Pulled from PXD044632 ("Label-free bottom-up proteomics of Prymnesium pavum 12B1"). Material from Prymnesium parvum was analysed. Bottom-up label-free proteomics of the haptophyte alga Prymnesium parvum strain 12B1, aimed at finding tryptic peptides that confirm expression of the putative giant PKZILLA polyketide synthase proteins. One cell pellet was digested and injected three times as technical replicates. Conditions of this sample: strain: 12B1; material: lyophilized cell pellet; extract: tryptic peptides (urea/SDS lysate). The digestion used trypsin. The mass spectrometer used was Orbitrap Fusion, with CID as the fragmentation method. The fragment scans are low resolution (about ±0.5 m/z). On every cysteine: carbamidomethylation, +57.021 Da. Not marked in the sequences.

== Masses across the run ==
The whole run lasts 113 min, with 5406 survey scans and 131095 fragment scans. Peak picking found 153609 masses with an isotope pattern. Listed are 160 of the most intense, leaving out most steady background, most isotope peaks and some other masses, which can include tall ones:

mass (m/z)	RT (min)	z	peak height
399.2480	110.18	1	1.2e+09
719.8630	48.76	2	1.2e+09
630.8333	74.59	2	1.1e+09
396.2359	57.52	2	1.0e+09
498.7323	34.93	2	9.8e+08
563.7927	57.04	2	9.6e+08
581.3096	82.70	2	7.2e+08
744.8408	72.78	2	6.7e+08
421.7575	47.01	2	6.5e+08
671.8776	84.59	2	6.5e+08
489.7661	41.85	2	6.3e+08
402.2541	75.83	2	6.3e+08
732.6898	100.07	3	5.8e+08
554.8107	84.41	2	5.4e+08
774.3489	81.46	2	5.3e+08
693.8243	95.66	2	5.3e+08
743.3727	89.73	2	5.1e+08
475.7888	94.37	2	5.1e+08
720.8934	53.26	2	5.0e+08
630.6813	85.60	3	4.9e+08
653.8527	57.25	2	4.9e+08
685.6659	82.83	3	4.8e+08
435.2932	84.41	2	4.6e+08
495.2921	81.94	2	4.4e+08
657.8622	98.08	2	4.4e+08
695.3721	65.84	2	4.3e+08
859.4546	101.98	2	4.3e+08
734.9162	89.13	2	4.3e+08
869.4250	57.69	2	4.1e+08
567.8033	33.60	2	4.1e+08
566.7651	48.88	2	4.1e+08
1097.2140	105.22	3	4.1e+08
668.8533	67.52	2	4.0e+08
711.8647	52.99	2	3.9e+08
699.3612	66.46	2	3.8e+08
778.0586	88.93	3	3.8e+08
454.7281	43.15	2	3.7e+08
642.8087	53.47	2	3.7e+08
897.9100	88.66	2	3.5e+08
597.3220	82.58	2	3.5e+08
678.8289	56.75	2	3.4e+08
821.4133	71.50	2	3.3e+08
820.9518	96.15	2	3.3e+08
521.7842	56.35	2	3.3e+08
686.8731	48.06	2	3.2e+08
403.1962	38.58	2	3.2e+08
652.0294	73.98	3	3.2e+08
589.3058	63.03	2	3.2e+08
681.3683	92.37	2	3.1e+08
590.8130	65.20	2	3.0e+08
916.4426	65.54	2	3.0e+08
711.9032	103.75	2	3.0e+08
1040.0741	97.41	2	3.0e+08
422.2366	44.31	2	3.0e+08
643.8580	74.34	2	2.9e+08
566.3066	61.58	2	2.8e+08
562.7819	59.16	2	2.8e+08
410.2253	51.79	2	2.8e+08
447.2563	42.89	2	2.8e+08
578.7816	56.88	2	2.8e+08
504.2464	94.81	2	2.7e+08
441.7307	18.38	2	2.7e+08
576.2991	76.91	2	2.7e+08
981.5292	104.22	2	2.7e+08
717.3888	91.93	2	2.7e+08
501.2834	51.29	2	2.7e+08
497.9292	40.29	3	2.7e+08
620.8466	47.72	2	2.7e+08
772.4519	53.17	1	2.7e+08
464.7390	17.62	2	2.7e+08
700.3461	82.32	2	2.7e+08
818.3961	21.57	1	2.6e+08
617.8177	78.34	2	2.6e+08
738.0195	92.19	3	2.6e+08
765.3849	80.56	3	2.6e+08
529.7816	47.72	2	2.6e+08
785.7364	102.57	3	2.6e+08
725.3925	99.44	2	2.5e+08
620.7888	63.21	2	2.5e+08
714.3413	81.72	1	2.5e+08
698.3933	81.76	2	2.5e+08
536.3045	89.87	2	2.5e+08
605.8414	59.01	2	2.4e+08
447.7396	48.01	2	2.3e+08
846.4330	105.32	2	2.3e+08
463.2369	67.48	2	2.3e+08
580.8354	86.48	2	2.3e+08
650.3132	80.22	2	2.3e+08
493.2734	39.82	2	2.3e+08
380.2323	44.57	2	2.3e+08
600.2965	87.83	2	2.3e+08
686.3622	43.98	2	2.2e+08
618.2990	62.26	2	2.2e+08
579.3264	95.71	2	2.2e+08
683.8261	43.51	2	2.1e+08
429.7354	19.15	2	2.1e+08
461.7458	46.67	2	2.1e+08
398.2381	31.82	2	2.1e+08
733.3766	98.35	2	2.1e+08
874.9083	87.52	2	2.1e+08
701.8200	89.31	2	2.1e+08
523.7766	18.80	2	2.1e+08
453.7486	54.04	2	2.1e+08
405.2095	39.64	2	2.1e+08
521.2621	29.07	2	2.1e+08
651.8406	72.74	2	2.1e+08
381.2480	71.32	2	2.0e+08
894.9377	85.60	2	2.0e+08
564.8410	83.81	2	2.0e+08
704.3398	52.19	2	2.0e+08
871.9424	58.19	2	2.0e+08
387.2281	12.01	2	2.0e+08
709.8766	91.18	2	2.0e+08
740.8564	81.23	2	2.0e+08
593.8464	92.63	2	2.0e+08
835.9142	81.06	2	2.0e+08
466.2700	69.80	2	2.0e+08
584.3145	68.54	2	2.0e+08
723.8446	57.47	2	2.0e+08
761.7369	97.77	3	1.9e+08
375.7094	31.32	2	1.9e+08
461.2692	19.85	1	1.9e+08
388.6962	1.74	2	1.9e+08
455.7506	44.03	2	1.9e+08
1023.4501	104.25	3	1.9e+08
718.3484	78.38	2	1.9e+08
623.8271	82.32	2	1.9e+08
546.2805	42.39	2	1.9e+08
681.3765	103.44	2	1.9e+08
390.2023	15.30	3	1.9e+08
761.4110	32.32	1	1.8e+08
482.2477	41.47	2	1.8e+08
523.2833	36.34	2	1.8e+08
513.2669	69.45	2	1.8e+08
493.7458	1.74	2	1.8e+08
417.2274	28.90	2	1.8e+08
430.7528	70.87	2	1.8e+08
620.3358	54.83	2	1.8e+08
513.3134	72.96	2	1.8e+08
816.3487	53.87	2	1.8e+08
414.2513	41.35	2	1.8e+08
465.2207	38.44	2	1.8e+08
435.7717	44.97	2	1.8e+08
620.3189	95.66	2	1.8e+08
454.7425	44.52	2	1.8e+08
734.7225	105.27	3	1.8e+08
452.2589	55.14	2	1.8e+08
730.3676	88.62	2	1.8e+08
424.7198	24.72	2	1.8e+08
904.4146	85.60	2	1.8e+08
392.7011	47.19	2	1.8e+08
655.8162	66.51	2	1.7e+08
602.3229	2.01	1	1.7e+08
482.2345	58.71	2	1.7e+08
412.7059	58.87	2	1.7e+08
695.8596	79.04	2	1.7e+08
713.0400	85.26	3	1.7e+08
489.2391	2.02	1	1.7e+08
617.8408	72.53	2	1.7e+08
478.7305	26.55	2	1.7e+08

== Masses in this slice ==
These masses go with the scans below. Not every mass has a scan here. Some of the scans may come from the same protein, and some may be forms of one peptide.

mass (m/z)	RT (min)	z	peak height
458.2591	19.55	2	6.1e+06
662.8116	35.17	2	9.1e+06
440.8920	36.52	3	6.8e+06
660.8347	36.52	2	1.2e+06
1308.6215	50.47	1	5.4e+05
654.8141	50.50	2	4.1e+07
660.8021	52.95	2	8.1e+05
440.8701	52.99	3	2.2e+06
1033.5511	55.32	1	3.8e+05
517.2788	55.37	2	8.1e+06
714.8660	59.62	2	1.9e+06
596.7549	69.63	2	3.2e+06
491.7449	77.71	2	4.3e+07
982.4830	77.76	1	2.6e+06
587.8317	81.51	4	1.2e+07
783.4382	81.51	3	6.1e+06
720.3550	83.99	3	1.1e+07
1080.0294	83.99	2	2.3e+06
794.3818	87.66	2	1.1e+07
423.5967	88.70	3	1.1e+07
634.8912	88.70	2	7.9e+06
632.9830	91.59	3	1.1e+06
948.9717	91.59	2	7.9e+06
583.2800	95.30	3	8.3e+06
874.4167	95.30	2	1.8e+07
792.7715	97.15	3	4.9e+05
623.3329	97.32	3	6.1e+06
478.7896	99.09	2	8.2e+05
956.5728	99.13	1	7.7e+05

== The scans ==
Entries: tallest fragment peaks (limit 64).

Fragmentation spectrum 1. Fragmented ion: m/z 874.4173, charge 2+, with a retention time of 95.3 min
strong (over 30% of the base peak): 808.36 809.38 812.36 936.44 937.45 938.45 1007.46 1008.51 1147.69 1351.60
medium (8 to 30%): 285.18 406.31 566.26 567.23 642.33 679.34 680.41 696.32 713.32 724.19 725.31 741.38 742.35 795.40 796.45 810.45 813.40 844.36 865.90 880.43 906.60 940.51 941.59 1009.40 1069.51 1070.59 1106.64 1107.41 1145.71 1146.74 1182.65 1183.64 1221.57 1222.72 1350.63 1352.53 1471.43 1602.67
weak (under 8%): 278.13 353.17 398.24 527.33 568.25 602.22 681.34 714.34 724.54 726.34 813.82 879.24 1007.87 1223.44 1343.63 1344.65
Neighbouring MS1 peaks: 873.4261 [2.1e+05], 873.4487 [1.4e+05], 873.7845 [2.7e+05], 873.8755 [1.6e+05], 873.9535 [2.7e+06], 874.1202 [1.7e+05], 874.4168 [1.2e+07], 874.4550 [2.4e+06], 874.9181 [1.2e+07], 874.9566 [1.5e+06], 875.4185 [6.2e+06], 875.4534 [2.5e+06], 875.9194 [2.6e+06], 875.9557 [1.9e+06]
Sequence: VNAIEDVAGAELCGAMK
ID confidence: confident, 99%
Source protein: Glycerol-3-phosphate dehydrogenase [NAD(+)] (AB1Y20_003478, A0AB34JF36)
Ions assigned: y2 at 278.13, y4 at 406.31, y5 at 566.26, y6 at 679.34, y7 at 808.36, y9 at 936.44, y10 at 1007.46, y11 at 1106.64, y12 at 1221.57, y13 at 1350.63, b3 at 285.18, b4 at 398.24, b5 at 527.33, b6 at 642.33, b7 at 741.38, b8 at 812.36, b10 at 940.51, b11 at 1069.51, b12 at 1182.65, y12-H2O^2 at 602.22, b7-NH3 at 724.54, b8-NH3 at 795.40, a7 at 713.32, b8-NH3 13C at 796.45, b8 13C at 813.40

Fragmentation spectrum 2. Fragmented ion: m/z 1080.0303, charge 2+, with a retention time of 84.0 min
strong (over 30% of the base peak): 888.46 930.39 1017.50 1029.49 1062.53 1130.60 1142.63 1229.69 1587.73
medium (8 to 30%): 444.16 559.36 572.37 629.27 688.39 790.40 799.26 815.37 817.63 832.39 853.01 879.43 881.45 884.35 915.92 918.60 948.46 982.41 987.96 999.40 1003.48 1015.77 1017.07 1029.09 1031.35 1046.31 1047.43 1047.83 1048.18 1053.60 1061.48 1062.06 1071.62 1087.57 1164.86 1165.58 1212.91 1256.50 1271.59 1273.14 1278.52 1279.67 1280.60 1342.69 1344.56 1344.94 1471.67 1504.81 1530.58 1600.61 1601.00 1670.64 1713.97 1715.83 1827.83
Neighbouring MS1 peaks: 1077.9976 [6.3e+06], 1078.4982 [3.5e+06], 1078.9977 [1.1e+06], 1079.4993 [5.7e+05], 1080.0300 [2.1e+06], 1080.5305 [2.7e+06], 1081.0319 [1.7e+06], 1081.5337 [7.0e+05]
Sequence: LAGSDKGWDVIEAEELNGQK
ID confidence: confident, 99%
Source protein: Glycerol-3-phosphate dehydrogenase [NAD(+)] (AB1Y20_003478, A0AB34JF36)
Ions assigned: y5 at 559.36, y6 at 688.39, y7 at 817.63, y8 at 888.46, y9 at 1017.50, y10 at 1130.60, y11 at 1229.69, y12 at 1344.56, y13 at 1530.58, y14 at 1587.73, y15 at 1715.83, y16^2 at 915.92, y18^2 at 987.96, b5 at 444.16, b6 at 572.37, b7 at 629.27, b8 at 815.37, b9 at 930.39, b10 at 1029.49, b11 at 1142.63, b12 at 1271.59, b13 at 1342.69, b14 at 1471.67, b15 at 1600.61, b16 at 1713.97, b17 at 1827.83, y9-H2O at 999.40

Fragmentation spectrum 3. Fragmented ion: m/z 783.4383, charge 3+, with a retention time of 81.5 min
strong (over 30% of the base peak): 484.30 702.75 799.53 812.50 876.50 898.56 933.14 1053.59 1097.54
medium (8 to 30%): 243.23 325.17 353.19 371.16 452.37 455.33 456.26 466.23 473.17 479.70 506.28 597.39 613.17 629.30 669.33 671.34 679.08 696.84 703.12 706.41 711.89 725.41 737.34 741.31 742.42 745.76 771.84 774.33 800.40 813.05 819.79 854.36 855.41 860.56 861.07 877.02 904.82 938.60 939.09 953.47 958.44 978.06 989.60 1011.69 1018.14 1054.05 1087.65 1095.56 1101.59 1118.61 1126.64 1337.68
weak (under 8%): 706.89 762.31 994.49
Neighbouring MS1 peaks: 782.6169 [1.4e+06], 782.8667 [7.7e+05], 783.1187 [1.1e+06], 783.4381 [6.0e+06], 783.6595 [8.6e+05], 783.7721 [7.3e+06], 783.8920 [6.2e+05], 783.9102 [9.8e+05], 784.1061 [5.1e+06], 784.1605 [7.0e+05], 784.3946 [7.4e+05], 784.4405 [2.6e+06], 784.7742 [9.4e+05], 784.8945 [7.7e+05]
Sequence: IEAGIIKPGDEVDIVGIRPTQK
ID confidence: confident, 99%
Source protein: Elongation factor Tu (AB1Y20_009925, A0AB34K1T4)
Ions assigned: y4 at 473.17, y5 at 629.30, y6 at 742.42, y7 at 799.53, y8 at 898.56, y9 at 1011.69, y10 at 1126.64, y15^2 at 812.50, y16^2 at 876.50, y17^2 at 933.14, y18^2 at 989.60, y19^2 at 1018.14, y20^2 at 1053.59, y20^3 at 702.75, y21^2 at 1118.61, b2 at 243.23, b4 at 371.16, b5 at 484.30, b6 at 597.39, b10 at 994.49, b13 at 1337.68, b13^2 at 669.33, b17^2 at 860.56, b18^2 at 938.60, b21^2 at 1101.59, b4-H2O at 353.19, b5-H2O at 466.23, b19-H2O^2 at 978.06, y4-NH3 or a5 at 456.26, b7 or y6-NH3 at 725.41, y7 13C at 800.40

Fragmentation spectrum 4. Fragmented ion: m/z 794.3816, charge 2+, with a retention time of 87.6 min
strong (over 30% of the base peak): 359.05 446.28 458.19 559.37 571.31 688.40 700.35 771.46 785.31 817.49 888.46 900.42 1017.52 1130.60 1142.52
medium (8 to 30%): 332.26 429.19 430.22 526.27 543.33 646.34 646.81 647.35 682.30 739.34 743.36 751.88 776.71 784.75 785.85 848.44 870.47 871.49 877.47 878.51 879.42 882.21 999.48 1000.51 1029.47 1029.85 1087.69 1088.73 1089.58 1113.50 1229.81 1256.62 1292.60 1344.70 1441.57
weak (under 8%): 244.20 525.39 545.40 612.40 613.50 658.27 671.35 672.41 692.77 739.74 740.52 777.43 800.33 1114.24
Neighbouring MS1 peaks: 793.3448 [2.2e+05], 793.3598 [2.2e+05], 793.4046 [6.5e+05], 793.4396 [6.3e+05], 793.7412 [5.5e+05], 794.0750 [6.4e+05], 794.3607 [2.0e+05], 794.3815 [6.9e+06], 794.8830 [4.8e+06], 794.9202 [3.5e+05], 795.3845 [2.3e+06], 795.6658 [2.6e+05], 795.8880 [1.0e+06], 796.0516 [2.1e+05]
Relative to scan 2, this peptide measures about 571.30 Da lighter. The peaks in common include scan 2's y5, y6, y7, y8, y9, y10, y11 and y12. Shifted by that mass: that scan's b8 to 244.20 (b2 here), b9 to 359.05 (b3 here), b10 to 458.19 (b4 here), b11 to 571.31 (b5 here), b12 to 700.35 (b6 here).
Sequence: GWDVIEAEELNGQK
ID confidence: confident, 99%
Source protein: Glycerol-3-phosphate dehydrogenase [NAD(+)] (AB1Y20_003478, A0AB34JF36)
Ions assigned: y3 at 332.26, y4 at 446.28, y5 at 559.37, y6 at 688.40, y7 at 817.49, y8 at 888.46, y9 at 1017.52, y10 at 1130.60, y11 at 1229.81, y12 at 1344.70, b2 at 244.20, b3 at 359.05, b4 at 458.19, b5 at 571.31, b6 at 700.35, b7 at 771.46, b8 at 900.42, b9 at 1029.47, b10 at 1142.52, b11 at 1256.62, b13 at 1441.57, y4-NH3 at 429.19, y6-NH3 at 671.35, y7-NH3 at 800.33, y8-H2O at 870.47, y8-NH3 at 871.49, y9-H2O at 999.48, y9-NH3 at 1000.51, y10-NH3 at 1113.50, b6-H2O at 682.30, a5 at 543.33, a7 at 743.36, p-H2O^2 at 785.31

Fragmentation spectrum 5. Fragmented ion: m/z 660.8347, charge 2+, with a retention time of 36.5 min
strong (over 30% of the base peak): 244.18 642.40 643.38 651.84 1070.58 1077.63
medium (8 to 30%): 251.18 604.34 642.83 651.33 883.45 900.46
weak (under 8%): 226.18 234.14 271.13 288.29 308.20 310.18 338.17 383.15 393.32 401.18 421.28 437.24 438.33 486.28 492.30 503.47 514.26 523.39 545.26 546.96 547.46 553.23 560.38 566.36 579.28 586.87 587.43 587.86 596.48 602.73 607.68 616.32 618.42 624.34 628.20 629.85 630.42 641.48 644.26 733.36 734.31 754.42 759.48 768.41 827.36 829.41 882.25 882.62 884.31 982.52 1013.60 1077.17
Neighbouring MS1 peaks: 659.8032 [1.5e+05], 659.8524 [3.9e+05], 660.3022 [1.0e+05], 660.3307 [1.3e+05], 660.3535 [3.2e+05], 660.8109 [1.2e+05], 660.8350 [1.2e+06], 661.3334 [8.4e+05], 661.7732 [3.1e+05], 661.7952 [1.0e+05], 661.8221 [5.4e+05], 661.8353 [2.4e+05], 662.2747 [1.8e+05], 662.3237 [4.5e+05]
Sequence: IHGIAFEGHDPK
ID confidence: confident, 99%
Source protein: Glycerol-3-phosphate dehydrogenase [NAD(+)] (AB1Y20_003478, A0AB34JF36)
Ions assigned: y2 at 244.18, y5 at 553.23, y7 at 829.41, y8 at 900.46, y9 at 1013.60, y10 at 1070.58, y11^2 at 604.34, b2 at 251.18, b3 at 308.20, b4 at 421.28, b5 at 492.30, b7 at 768.41, b10 at 1077.63, y2-H2O at 226.18, y8-NH3 at 883.45, a4 at 393.32, p-H2O^2 at 651.84, y8-NH3 13C at 884.31

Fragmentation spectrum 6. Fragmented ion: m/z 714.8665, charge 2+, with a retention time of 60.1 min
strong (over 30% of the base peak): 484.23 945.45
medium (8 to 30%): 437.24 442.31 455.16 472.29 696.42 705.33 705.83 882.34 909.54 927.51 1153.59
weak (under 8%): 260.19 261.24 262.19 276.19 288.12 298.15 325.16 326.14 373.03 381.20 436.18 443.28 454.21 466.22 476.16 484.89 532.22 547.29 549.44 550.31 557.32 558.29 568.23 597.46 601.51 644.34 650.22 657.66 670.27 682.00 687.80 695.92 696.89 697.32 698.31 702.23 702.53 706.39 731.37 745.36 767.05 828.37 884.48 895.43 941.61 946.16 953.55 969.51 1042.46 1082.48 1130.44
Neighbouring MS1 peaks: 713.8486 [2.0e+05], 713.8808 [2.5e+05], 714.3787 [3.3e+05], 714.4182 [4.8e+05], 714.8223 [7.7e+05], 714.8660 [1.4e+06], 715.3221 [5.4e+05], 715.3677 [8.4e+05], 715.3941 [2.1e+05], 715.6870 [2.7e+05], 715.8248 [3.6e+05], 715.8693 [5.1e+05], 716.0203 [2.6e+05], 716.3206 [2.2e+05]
Sequence: TADVTGSVTLPPDR
ID confidence: confident, 99%
Source protein: Elongation factor Tu (AB1Y20_009925, A0AB34K1T4)
Ions assigned: y4 at 484.23, y6 at 698.31, y8 at 884.48, b3 at 288.12, b8 at 731.37, b10 at 945.45, y4-H2O at 466.22, b10-H2O at 927.51, a3 at 260.19, p-H2O^2 at 705.83

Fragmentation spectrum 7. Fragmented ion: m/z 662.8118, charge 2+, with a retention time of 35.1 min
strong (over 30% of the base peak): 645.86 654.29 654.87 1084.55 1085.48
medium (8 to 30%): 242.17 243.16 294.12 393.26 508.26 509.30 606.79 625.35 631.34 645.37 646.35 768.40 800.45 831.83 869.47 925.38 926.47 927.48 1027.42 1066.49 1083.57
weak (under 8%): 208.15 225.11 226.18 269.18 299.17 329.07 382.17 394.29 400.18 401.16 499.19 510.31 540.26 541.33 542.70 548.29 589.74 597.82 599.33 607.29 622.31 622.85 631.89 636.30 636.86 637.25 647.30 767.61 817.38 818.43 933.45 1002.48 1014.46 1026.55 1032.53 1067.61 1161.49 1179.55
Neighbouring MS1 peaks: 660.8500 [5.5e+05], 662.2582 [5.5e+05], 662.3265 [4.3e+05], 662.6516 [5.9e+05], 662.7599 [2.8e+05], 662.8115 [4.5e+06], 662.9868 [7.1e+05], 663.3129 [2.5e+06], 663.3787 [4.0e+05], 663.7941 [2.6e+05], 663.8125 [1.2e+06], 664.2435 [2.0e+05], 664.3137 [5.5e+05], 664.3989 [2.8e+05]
Sequence: LQGTGTCVDVM[+15.9949]K
ID confidence: confident, 99%
Source protein: Glycerol-3-phosphate dehydrogenase [NAD(+)] (AB1Y20_003478, A0AB34JF36)
Ions assigned: y2 at 294.12, y3 at 393.26, y4 at 508.26, y5 at 607.29, y8 at 925.38, y9 at 1026.55, y10 at 1083.57, b2 at 242.17, b3 at 299.17, b4 at 400.18, b8 at 817.38, y10-NH3 at 1066.49, b2-NH3 at 225.11, b4-H2O at 382.17, b6-H2O at 540.26, b8-NH3 at 800.45, b10-NH3 at 1014.46, b11-NH3 at 1161.49, p-H2O^2 at 654.29, y10-NH3 13C at 1067.61

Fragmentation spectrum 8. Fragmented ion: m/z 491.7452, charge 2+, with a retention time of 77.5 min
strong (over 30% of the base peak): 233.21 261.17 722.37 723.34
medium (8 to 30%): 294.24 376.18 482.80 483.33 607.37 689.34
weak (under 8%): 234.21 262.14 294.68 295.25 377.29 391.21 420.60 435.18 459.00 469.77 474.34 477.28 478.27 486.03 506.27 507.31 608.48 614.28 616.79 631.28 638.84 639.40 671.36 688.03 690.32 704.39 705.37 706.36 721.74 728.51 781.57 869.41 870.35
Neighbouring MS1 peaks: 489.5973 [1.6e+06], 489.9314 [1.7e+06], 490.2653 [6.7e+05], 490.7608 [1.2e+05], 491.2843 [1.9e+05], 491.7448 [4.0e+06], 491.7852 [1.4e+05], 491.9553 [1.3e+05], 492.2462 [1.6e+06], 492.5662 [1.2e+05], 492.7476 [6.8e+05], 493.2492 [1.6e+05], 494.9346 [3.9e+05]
Sequence: LFDTPDFK
ID confidence: confident, 99%
Source protein: Glycerol-3-phosphate dehydrogenase [NAD(+)] (AB1Y20_003478, A0AB34JF36)
Ions assigned: y2 at 294.24, y4 at 506.27, y5 at 607.37, y6 at 722.37, y7 at 869.41, b2 at 261.17, b3 at 376.18, b4 at 477.28, b6 at 689.34, y3-H2O at 391.21, y6-H2O at 704.39, a2 at 233.21, p-H2O^2 at 482.80, b3 13C at 377.29, b4 13C at 478.27, y4 13C at 507.31, y5 13C at 608.48, b6 13C at 690.32, y6 13C at 723.34, y7 13C at 870.35

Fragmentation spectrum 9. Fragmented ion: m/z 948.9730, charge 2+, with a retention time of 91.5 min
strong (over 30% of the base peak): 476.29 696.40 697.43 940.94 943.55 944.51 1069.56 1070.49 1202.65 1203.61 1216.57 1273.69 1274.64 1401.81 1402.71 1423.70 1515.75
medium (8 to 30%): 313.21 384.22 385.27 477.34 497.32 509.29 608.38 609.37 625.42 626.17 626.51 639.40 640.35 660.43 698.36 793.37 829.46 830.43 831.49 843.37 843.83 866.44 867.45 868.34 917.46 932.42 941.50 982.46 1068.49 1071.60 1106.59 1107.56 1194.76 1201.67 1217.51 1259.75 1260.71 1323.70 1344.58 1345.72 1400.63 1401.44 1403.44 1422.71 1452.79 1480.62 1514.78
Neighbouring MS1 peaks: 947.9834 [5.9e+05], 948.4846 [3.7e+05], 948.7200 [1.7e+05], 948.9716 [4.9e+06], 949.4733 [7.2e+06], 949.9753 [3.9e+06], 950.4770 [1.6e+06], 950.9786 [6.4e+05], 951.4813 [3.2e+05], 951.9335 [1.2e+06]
Sequence: NVVALGAGFSDGLGYGGNTK
ID confidence: confident, 99%
Source protein: Glycerol-3-phosphate dehydrogenase [NAD(+)] (AB1Y20_003478, A0AB34JF36)
Ions assigned: y5 at 476.29, y6 at 639.40, y7 at 696.40, y9 at 866.44, y11 at 1068.49, y15 at 1400.63, b3 at 313.21, b4 at 384.22, b5 at 497.32, b7 at 625.42, b9 at 829.46, b13 at 1201.67, b7-NH3 or y12^2 at 608.38, p-NH3^2 at 940.94, y6 13C at 640.35

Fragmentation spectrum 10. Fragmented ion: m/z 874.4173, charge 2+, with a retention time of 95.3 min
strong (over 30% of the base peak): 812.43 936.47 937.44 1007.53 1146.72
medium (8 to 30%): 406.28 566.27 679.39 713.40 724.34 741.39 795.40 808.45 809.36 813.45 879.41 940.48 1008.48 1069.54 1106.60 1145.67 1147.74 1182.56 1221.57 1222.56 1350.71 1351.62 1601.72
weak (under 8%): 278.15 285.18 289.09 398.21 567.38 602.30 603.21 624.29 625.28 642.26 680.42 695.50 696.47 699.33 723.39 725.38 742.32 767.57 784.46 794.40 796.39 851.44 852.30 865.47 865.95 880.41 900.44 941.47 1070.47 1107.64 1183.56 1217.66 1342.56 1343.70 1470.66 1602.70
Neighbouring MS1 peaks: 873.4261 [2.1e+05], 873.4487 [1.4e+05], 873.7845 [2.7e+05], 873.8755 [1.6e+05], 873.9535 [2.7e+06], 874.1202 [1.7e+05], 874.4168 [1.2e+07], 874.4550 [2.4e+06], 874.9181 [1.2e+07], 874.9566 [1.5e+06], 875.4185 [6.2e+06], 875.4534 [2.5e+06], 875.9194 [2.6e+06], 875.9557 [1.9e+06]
The same precursor as scan 1 and at about the same time. The peaks in common include scan 1's y5, y6, y7, y9, y10, y11, y12 and y13.
Sequence: VNAIEDVAGAELCGAMK
ID confidence: confident, 99%
Source protein: Glycerol-3-phosphate dehydrogenase [NAD(+)] (AB1Y20_003478, A0AB34JF36)
Ions assigned: y2 at 278.15, y4 at 406.28, y5 at 566.27, y6 at 679.39, y7 at 808.45, y8 at 879.41, y9 at 936.47, y10 at 1007.53, y11 at 1106.60, y12 at 1221.57, y13 at 1350.71, b3 at 285.18, b4 at 398.21, b6 at 642.26, b7 at 741.39, b8 at 812.43, b10 at 940.48, b11 at 1069.54, b12 at 1182.56, b13 at 1342.56, b15 at 1470.66, b16 at 1601.72, y12-H2O^2 at 602.30, b6-H2O at 624.29, b6-NH3 at 625.28, b7-H2O at 723.39, b7-NH3 at 724.34, b8-H2O at 794.40, b8-NH3 at 795.40, b9-H2O at 851.44, a7 at 713.40, a8 at 784.46, p-H2O^2 at 865.47, y5 13C at 567.38, y6 13C at 680.42, b7-NH3 13C at 725.38, b7 13C at 742.32, b8-NH3 13C at 796.39, y7 13C at 809.36, b8 13C at 813.45, y8 13C at 880.41, y9 13C at 937.44, b10 13C at 941.47, y10 13C at 1008.48, b11 13C at 1070.47, y11 13C at 1107.64, b12 13C at 1183.56, y12 13C at 1222.56, b13 13C at 1343.70, y13 13C at 1351.62, b16 13C at 1602.70

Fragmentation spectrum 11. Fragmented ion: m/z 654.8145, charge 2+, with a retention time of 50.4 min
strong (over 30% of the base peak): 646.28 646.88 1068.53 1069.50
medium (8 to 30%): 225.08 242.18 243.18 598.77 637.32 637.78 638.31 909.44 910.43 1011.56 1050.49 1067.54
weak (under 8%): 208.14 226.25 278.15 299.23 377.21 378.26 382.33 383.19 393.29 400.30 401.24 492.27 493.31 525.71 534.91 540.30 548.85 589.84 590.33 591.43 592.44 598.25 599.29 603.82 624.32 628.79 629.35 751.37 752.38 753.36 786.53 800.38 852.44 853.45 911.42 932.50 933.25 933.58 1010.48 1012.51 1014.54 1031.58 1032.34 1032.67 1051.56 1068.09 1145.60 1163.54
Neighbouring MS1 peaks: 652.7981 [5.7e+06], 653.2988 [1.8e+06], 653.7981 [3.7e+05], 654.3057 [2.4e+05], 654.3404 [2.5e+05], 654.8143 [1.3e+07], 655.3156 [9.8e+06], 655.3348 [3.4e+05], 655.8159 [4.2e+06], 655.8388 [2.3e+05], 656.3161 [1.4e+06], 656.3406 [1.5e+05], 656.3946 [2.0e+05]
Against scan 7, the neutral mass is about 15.99 Da lighter. Recurring here: that scan's b2, b3 and b4. Moved by the same mass: that scan's y2 to 278.15, y3 to 377.21, y4 to 492.27, y8 to 909.44, y9 to 1010.48.
Sequence: LQGTGTCVDVMK
ID confidence: confident, 99%
Source protein: Glycerol-3-phosphate dehydrogenase [NAD(+)] (AB1Y20_003478, A0AB34JF36)
Ions assigned: y2 at 278.15, y3 at 377.21, y4 at 492.27, y6 at 751.37, y7 at 852.44, y8 at 909.44, y9 at 1010.48, y10 at 1067.54, y11^2 at 598.77, b2 at 242.18, b3 at 299.23, b4 at 400.30, b9 at 932.50, b10 at 1031.58, y10-NH3 at 1050.49, b2-NH3 at 225.08, b4-H2O at 382.33, b6-H2O at 540.30, b8-NH3 at 800.38, b10-NH3 at 1014.54, b11-NH3 at 1145.60, y10-NH3 13C at 1051.56

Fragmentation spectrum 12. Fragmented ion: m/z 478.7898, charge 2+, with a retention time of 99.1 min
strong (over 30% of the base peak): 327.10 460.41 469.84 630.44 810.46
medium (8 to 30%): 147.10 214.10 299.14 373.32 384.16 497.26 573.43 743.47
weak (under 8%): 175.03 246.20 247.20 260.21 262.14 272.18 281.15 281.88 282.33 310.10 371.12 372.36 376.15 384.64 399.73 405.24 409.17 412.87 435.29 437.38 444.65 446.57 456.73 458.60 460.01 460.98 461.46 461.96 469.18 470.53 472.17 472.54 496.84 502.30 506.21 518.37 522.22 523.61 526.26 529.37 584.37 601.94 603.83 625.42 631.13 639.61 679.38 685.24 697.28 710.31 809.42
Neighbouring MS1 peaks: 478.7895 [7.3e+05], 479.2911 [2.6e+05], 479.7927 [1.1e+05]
Sequence: [+27.9949]-NAIGISLIK
ID confidence: probable, 90%
Source protein: Glycerol-3-phosphate dehydrogenase [NAD(+)] (AB1Y20_003478, A0AB34JF36)
Ions assigned: y1 at 147.10, y2 at 260.21, y3 at 373.32, y4 at 460.41, y5 at 573.43, y6 at 630.44, y7 at 743.47, y7^2 at 372.36, b2 at 214.10, b3 at 327.10, b4 at 384.16, b5 at 497.26, b6 at 584.37, b7 at 697.28, b8 at 810.46, b3-NH3 at 310.10, b7-H2O at 679.38, a3 at 299.14, p-H2O^2 at 469.84

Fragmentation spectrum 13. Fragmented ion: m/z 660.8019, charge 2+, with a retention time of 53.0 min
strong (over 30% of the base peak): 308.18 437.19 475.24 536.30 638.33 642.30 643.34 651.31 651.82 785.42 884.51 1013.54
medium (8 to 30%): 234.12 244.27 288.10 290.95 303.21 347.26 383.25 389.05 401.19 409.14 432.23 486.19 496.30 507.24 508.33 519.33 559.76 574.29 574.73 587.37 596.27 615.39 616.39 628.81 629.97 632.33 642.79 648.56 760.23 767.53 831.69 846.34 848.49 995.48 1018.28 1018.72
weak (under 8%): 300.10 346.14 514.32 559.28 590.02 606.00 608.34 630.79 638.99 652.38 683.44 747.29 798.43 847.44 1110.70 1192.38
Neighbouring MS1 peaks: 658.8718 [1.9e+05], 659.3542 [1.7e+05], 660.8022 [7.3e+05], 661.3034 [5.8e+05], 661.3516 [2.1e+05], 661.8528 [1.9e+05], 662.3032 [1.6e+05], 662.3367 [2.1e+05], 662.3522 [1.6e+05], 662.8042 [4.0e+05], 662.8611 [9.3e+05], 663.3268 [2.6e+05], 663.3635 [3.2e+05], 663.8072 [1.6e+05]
Sequence: FCEVFYGDRK
ID confidence: confident, 99%
Source protein: Glycerol-3-phosphate dehydrogenase [NAD(+)] (AB1Y20_003478, A0AB34JF36)
Ions assigned: y2 at 303.21, y4 at 475.24, y5 at 638.33, y6 at 785.42, y7 at 884.51, y8 at 1013.54, y8^2 at 507.24, y9^2 at 587.37, b2 at 308.18, b3 at 437.19, b4 at 536.30, b5 at 683.44, b6 at 846.34, y3-NH3 at 401.19, y8-H2O at 995.48, a3 at 409.14, a4 at 508.33, p-H2O^2 at 651.82

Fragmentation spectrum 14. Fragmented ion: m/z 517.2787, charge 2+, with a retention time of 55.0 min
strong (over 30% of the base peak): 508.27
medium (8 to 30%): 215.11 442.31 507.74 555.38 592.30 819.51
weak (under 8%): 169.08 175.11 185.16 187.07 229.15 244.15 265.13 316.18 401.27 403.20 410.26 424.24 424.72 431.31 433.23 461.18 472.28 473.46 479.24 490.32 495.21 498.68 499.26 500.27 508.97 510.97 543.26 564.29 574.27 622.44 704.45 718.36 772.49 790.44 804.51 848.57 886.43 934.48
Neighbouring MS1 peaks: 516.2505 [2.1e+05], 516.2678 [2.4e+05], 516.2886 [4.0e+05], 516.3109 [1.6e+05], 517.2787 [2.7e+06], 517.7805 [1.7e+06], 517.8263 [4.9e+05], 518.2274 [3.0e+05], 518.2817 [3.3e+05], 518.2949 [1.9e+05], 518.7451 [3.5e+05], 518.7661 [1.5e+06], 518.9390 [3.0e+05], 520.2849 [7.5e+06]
Sequence: VDTYIPTPK
ID confidence: confident, 99%
Source protein: Elongation factor Tu (AB1Y20_009925, A0AB34K1T4)
Ions assigned: y2 at 244.15, y4 at 442.31, y5 at 555.38, y6 at 718.36, y7 at 819.51, y7^2 at 410.26, b2 at 215.11, b3 at 316.18, b4 at 479.24, b5 at 592.30, b7 at 790.44, y4-H2O at 424.24, y7-H2O^2 at 401.27, b4-H2O at 461.18, b5-H2O at 574.27, p-H2O^2 at 508.27

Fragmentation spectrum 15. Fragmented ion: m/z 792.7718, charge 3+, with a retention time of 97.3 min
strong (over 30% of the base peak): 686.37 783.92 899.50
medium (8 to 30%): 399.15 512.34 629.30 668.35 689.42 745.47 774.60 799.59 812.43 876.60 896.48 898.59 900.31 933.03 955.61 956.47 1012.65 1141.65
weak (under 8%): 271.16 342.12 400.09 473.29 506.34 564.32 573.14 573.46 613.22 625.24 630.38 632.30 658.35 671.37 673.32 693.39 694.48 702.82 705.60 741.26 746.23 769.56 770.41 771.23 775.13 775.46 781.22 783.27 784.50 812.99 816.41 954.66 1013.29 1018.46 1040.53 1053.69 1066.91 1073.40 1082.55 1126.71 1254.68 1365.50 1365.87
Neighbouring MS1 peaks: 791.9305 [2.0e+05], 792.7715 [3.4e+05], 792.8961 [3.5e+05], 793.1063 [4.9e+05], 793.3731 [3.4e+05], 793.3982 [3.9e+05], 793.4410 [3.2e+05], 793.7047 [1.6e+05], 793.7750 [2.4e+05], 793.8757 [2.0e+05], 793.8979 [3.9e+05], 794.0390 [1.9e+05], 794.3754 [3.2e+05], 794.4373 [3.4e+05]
Compared with scan 3, this peptide measures about 28.00 Da heavier. The peaks in common include scan 3's y5, y7, y8, y10, y15^2, y16^2, y17^2 and y20^2. Shifted by that mass: that scan's b2 to 271.16, b4 to 399.15, b5 to 512.34, b13 to 1365.87.
Sequence: [+27.9949]-IEAGIIKPGDEVDIVGIRPTQK
ID confidence: probable, 90%
Source protein: Elongation factor Tu (AB1Y20_009925, A0AB34K1T4)
Ions assigned: y4 at 473.29, y5 at 629.30, y7 at 799.59, y8 at 898.59, y9^2 at 506.34, y10 at 1126.71, y15^2 at 812.43, y16^2 at 876.60, y17^2 at 933.03, y20^2 at 1053.69, b2 at 271.16, b3 at 342.12, b4 at 399.15, b5 at 512.34, b13 at 1365.87, b4 13C at 400.09, y5 13C at 630.38

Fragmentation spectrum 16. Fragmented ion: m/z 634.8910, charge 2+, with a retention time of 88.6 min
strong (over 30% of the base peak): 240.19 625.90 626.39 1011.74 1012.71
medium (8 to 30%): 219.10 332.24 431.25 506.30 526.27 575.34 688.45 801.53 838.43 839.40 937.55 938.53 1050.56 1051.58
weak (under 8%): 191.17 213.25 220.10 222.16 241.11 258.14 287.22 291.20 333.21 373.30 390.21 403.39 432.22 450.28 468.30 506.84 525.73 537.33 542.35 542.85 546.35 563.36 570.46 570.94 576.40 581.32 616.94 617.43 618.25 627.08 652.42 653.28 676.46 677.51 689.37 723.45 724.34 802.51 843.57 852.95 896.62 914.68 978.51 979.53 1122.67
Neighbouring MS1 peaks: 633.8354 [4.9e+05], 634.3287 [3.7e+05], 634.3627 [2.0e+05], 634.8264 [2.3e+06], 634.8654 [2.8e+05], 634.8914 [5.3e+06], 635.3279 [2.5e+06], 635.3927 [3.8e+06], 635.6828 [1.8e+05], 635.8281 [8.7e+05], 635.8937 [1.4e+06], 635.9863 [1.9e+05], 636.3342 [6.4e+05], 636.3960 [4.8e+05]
Sequence: EKPILISDLLK
ID confidence: confident, 99%
Source protein: Glycerol-3-phosphate dehydrogenase [NAD(+)] (AB1Y20_003478, A0AB34JF36)
Ions assigned: y3 at 373.30, y5 at 575.34, y6 at 688.45, y7 at 801.53, y8 at 914.68, y9 at 1011.74, y9^2 at 506.30, y10^2 at 570.46, b2 at 258.14, b4 at 468.30, b5 at 581.32, b2-H2O at 240.19, b4-H2O at 450.28, b5-H2O at 563.36, b6-H2O at 676.46, p-H2O^2 at 625.90, y5 13C at 576.40, y6 13C at 689.37, y7 13C at 802.51, y9 13C at 1012.71

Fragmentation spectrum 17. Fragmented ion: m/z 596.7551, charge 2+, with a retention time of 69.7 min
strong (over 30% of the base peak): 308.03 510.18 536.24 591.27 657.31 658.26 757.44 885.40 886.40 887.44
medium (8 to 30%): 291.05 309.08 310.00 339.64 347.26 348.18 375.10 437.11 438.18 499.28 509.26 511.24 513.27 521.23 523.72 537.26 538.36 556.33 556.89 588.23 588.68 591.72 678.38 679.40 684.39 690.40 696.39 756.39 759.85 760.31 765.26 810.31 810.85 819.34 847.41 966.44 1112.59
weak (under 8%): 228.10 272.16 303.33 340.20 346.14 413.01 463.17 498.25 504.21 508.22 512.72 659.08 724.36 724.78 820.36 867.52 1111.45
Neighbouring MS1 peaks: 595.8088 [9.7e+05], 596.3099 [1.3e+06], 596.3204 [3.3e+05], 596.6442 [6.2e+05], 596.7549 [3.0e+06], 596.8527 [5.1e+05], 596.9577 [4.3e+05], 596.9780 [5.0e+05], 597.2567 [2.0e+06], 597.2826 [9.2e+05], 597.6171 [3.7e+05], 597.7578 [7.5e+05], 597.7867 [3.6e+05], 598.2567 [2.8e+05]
Relative to scan 13, the neutral mass is about 128.09 Da lighter. The peaks in common include scan 13's b2, b3 and b4. Moved by the same mass: scan 13's y4 to 347.26 (y3 here), y5 to 510.18 (y4 here), y6 to 657.31 (y5 here), y7 to 756.39 (y6 here), y8 to 885.40 (y7 here).
Sequence: FCEVFYGDR
ID confidence: confident, 99%
Source protein: Glycerol-3-phosphate dehydrogenase [NAD(+)] (AB1Y20_003478, A0AB34JF36)
Ions assigned: y3 at 347.26, y4 at 510.18, y5 at 657.31, y6 at 756.39, y7 at 885.40, b2 at 308.03, b3 at 437.11, b4 at 536.24, y2-H2O at 272.16, y7-H2O at 867.52, a4 at 508.22

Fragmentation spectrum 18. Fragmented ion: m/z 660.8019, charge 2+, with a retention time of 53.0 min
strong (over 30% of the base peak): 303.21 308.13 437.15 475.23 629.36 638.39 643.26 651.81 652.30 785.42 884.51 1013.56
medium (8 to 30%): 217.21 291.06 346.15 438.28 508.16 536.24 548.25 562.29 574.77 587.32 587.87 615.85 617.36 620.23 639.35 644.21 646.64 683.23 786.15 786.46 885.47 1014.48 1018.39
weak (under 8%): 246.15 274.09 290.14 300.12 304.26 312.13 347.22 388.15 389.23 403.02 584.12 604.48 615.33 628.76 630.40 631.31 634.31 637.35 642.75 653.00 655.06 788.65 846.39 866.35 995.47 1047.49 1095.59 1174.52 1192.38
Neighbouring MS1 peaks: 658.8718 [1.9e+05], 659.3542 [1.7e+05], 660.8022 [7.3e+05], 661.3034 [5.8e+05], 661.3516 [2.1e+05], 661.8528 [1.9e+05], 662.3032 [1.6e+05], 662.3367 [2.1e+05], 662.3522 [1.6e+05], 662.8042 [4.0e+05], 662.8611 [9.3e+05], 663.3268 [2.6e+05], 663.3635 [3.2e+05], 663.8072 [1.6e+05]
The same precursor as scan 13 and at about the same time. The peaks in common include scan 13's b6, y2, y4, y5, y6, y7, y8 and y9^2.
Sequence: FCEVFYGDRK
ID confidence: confident, 99%
Source protein: Glycerol-3-phosphate dehydrogenase [NAD(+)] (AB1Y20_003478, A0AB34JF36)
Ions assigned: y2 at 303.21, y4 at 475.23, y5 at 638.39, y6 at 785.42, y7 at 884.51, y8 at 1013.56, y9^2 at 587.32, b2 at 308.13, b3 at 437.15, b4 at 536.24, b5 at 683.23, b6 at 846.39, b8 at 1018.39, b9 at 1174.52, y8-H2O at 995.47, b2-H2O at 290.14, b2-NH3 at 291.06, a4 at 508.16, p-H2O^2 at 651.81, b3 13C at 438.28, y5 13C at 639.35, y7 13C at 885.47, y8 13C at 1014.48

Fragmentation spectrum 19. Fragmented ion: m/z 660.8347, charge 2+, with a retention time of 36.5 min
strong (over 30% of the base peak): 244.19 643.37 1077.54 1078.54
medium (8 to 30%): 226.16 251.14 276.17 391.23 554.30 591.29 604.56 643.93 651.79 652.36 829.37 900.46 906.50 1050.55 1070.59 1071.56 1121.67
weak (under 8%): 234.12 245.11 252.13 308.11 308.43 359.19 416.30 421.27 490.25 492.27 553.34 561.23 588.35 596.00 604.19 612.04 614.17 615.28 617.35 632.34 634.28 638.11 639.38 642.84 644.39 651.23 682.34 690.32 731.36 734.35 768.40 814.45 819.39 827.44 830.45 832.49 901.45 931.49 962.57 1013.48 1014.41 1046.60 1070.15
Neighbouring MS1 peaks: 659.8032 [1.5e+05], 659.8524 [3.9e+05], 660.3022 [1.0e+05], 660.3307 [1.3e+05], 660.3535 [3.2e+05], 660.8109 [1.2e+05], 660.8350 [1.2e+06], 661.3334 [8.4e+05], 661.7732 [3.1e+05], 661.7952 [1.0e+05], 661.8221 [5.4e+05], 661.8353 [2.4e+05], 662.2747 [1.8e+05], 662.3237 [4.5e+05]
The same precursor as scan 5 and at about the same time. The peaks in common include that scan's b10, y2, y5, y7, y8, y9, y10 and y11^2.
Sequence: IHGIAFEGHDPK
ID confidence: confident, 99%
Source protein: Glycerol-3-phosphate dehydrogenase [NAD(+)] (AB1Y20_003478, A0AB34JF36)
Ions assigned: y2 at 244.19, y3 at 359.19, y5 at 553.34, y6 at 682.34, y7 at 829.37, y8 at 900.46, y9 at 1013.48, y10 at 1070.59, y11^2 at 604.56, b2 at 251.14, b3 at 308.11, b4 at 421.27, b5 at 492.27, b6 at 639.38, b7 at 768.40, b9 at 962.57, b10 at 1077.54, y2-H2O at 226.16, p-H2O^2 at 651.79, y7 13C at 830.45, y8 13C at 901.45, y10 13C at 1071.56, b10 13C at 1078.54

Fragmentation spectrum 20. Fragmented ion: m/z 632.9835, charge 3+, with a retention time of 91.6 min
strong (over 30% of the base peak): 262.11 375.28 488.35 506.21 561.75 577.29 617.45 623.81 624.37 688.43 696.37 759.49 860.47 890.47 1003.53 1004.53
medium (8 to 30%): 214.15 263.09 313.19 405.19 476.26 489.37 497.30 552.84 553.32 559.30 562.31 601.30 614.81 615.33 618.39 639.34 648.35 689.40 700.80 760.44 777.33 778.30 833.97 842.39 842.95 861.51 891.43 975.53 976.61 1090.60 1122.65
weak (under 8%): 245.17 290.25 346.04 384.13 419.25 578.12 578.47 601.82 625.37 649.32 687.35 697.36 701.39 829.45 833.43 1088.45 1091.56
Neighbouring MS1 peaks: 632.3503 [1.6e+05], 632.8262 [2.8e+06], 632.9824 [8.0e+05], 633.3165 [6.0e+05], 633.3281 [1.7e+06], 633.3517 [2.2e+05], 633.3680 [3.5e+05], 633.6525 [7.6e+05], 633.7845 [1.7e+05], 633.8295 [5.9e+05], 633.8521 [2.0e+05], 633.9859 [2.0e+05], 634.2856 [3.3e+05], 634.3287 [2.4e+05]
Same neutral mass as scan 9, in a different charge state and at about the same time. The peaks in common include scan 9's b3, b4, b5, b9, y5, y6 and y7.
Sequence: NVVALGAGFSDGLGYGGNTK
ID confidence: probable, 90%
Source protein: Glycerol-3-phosphate dehydrogenase [NAD(+)] (AB1Y20_003478, A0AB34JF36)
Ions assigned: y4 at 419.25, y5 at 476.26, y6 at 639.34, y7 at 696.37, y8^2 at 405.19, y15^2 at 700.80, y18^2 at 842.39, b2 at 214.15, b3 at 313.19, b4 at 384.13, b5 at 497.30, b9 at 829.45, b12 at 1088.45, b13^2 at 601.30, y18-H2O^2 at 833.43, b17-H2O^2 at 759.49, y7 13C at 697.36

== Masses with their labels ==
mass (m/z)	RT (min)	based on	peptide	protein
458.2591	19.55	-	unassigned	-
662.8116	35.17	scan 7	LQGTGTCVDVM[+15.9949]K	Glycerol-3-phosphate dehydrogenase [NAD(+)] (A0AB34JF36)
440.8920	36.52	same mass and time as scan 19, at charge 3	IHGIAFEGHDPK	Glycerol-3-phosphate dehydrogenase [NAD(+)] (A0AB34JF36)
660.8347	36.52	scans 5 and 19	IHGIAFEGHDPK	Glycerol-3-phosphate dehydrogenase [NAD(+)] (A0AB34JF36)
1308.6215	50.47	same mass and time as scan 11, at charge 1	LQGTGTCVDVMK	Glycerol-3-phosphate dehydrogenase [NAD(+)] (A0AB34JF36)
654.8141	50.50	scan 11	LQGTGTCVDVMK	Glycerol-3-phosphate dehydrogenase [NAD(+)] (A0AB34JF36)
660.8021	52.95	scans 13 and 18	FCEVFYGDRK	Glycerol-3-phosphate dehydrogenase [NAD(+)] (A0AB34JF36)
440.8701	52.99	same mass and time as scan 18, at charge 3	FCEVFYGDRK	Glycerol-3-phosphate dehydrogenase [NAD(+)] (A0AB34JF36)
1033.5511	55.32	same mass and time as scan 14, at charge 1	VDTYIPTPK	Elongation factor Tu (A0AB34K1T4)
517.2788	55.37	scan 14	VDTYIPTPK	Elongation factor Tu (A0AB34K1T4)
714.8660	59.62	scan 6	TADVTGSVTLPPDR	Elongation factor Tu (A0AB34K1T4)
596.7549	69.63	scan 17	FCEVFYGDR	Glycerol-3-phosphate dehydrogenase [NAD(+)] (A0AB34JF36)
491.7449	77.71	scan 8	LFDTPDFK	Glycerol-3-phosphate dehydrogenase [NAD(+)] (A0AB34JF36)
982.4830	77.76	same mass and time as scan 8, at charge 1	LFDTPDFK	Glycerol-3-phosphate dehydrogenase [NAD(+)] (A0AB34JF36)
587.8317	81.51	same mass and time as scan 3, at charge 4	IEAGIIKPGDEVDIVGIRPTQK	Elongation factor Tu (A0AB34K1T4)
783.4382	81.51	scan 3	IEAGIIKPGDEVDIVGIRPTQK	Elongation factor Tu (A0AB34K1T4)
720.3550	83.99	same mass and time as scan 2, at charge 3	LAGSDKGWDVIEAEELNGQK	Glycerol-3-phosphate dehydrogenase [NAD(+)] (A0AB34JF36)
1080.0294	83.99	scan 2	LAGSDKGWDVIEAEELNGQK	Glycerol-3-phosphate dehydrogenase [NAD(+)] (A0AB34JF36)
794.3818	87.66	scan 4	GWDVIEAEELNGQK	Glycerol-3-phosphate dehydrogenase [NAD(+)] (A0AB34JF36)
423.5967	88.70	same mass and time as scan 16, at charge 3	EKPILISDLLK	Glycerol-3-phosphate dehydrogenase [NAD(+)] (A0AB34JF36)
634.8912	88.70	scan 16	EKPILISDLLK	Glycerol-3-phosphate dehydrogenase [NAD(+)] (A0AB34JF36)
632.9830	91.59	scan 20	NVVALGAGFSDGLGYGGNTK	Glycerol-3-phosphate dehydrogenase [NAD(+)] (A0AB34JF36)
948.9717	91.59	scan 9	NVVALGAGFSDGLGYGGNTK	Glycerol-3-phosphate dehydrogenase [NAD(+)] (A0AB34JF36)
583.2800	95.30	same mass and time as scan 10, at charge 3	VNAIEDVAGAELCGAMK	Glycerol-3-phosphate dehydrogenase [NAD(+)] (A0AB34JF36)
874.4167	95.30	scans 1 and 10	VNAIEDVAGAELCGAMK	Glycerol-3-phosphate dehydrogenase [NAD(+)] (A0AB34JF36)
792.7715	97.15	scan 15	[+27.9949]-IEAGIIKPGDEVDIVGIRPTQK	Elongation factor Tu (A0AB34K1T4)
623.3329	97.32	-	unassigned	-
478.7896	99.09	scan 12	[+27.9949]-NAIGISLIK	Glycerol-3-phosphate dehydrogenase [NAD(+)] (A0AB34JF36)
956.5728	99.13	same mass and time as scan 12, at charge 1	[+27.9949]-NAIGISLIK	Glycerol-3-phosphate dehydrogenase [NAD(+)] (A0AB34JF36)

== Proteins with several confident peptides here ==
- Scans 1, 2, 4, 5, 7, 8, 9, 10, 11, 12, 13, 16, 17, 18, 19 and 20: 11 peptides of Glycerol-3-phosphate dehydrogenase [NAD(+)] (AB1Y20_003478, A0AB34JF36). These scans cover residues 137-145, 156-166, 217-261, 275-284, 320-351 and 368-379 of its 385 residues.
- Scans 3, 6, 14 and 15: 3 peptides of Elongation factor Tu (AB1Y20_009925, A0AB34K1T4). These scans cover residues 252-260, 288-309 and 391-404 of its 449 residues.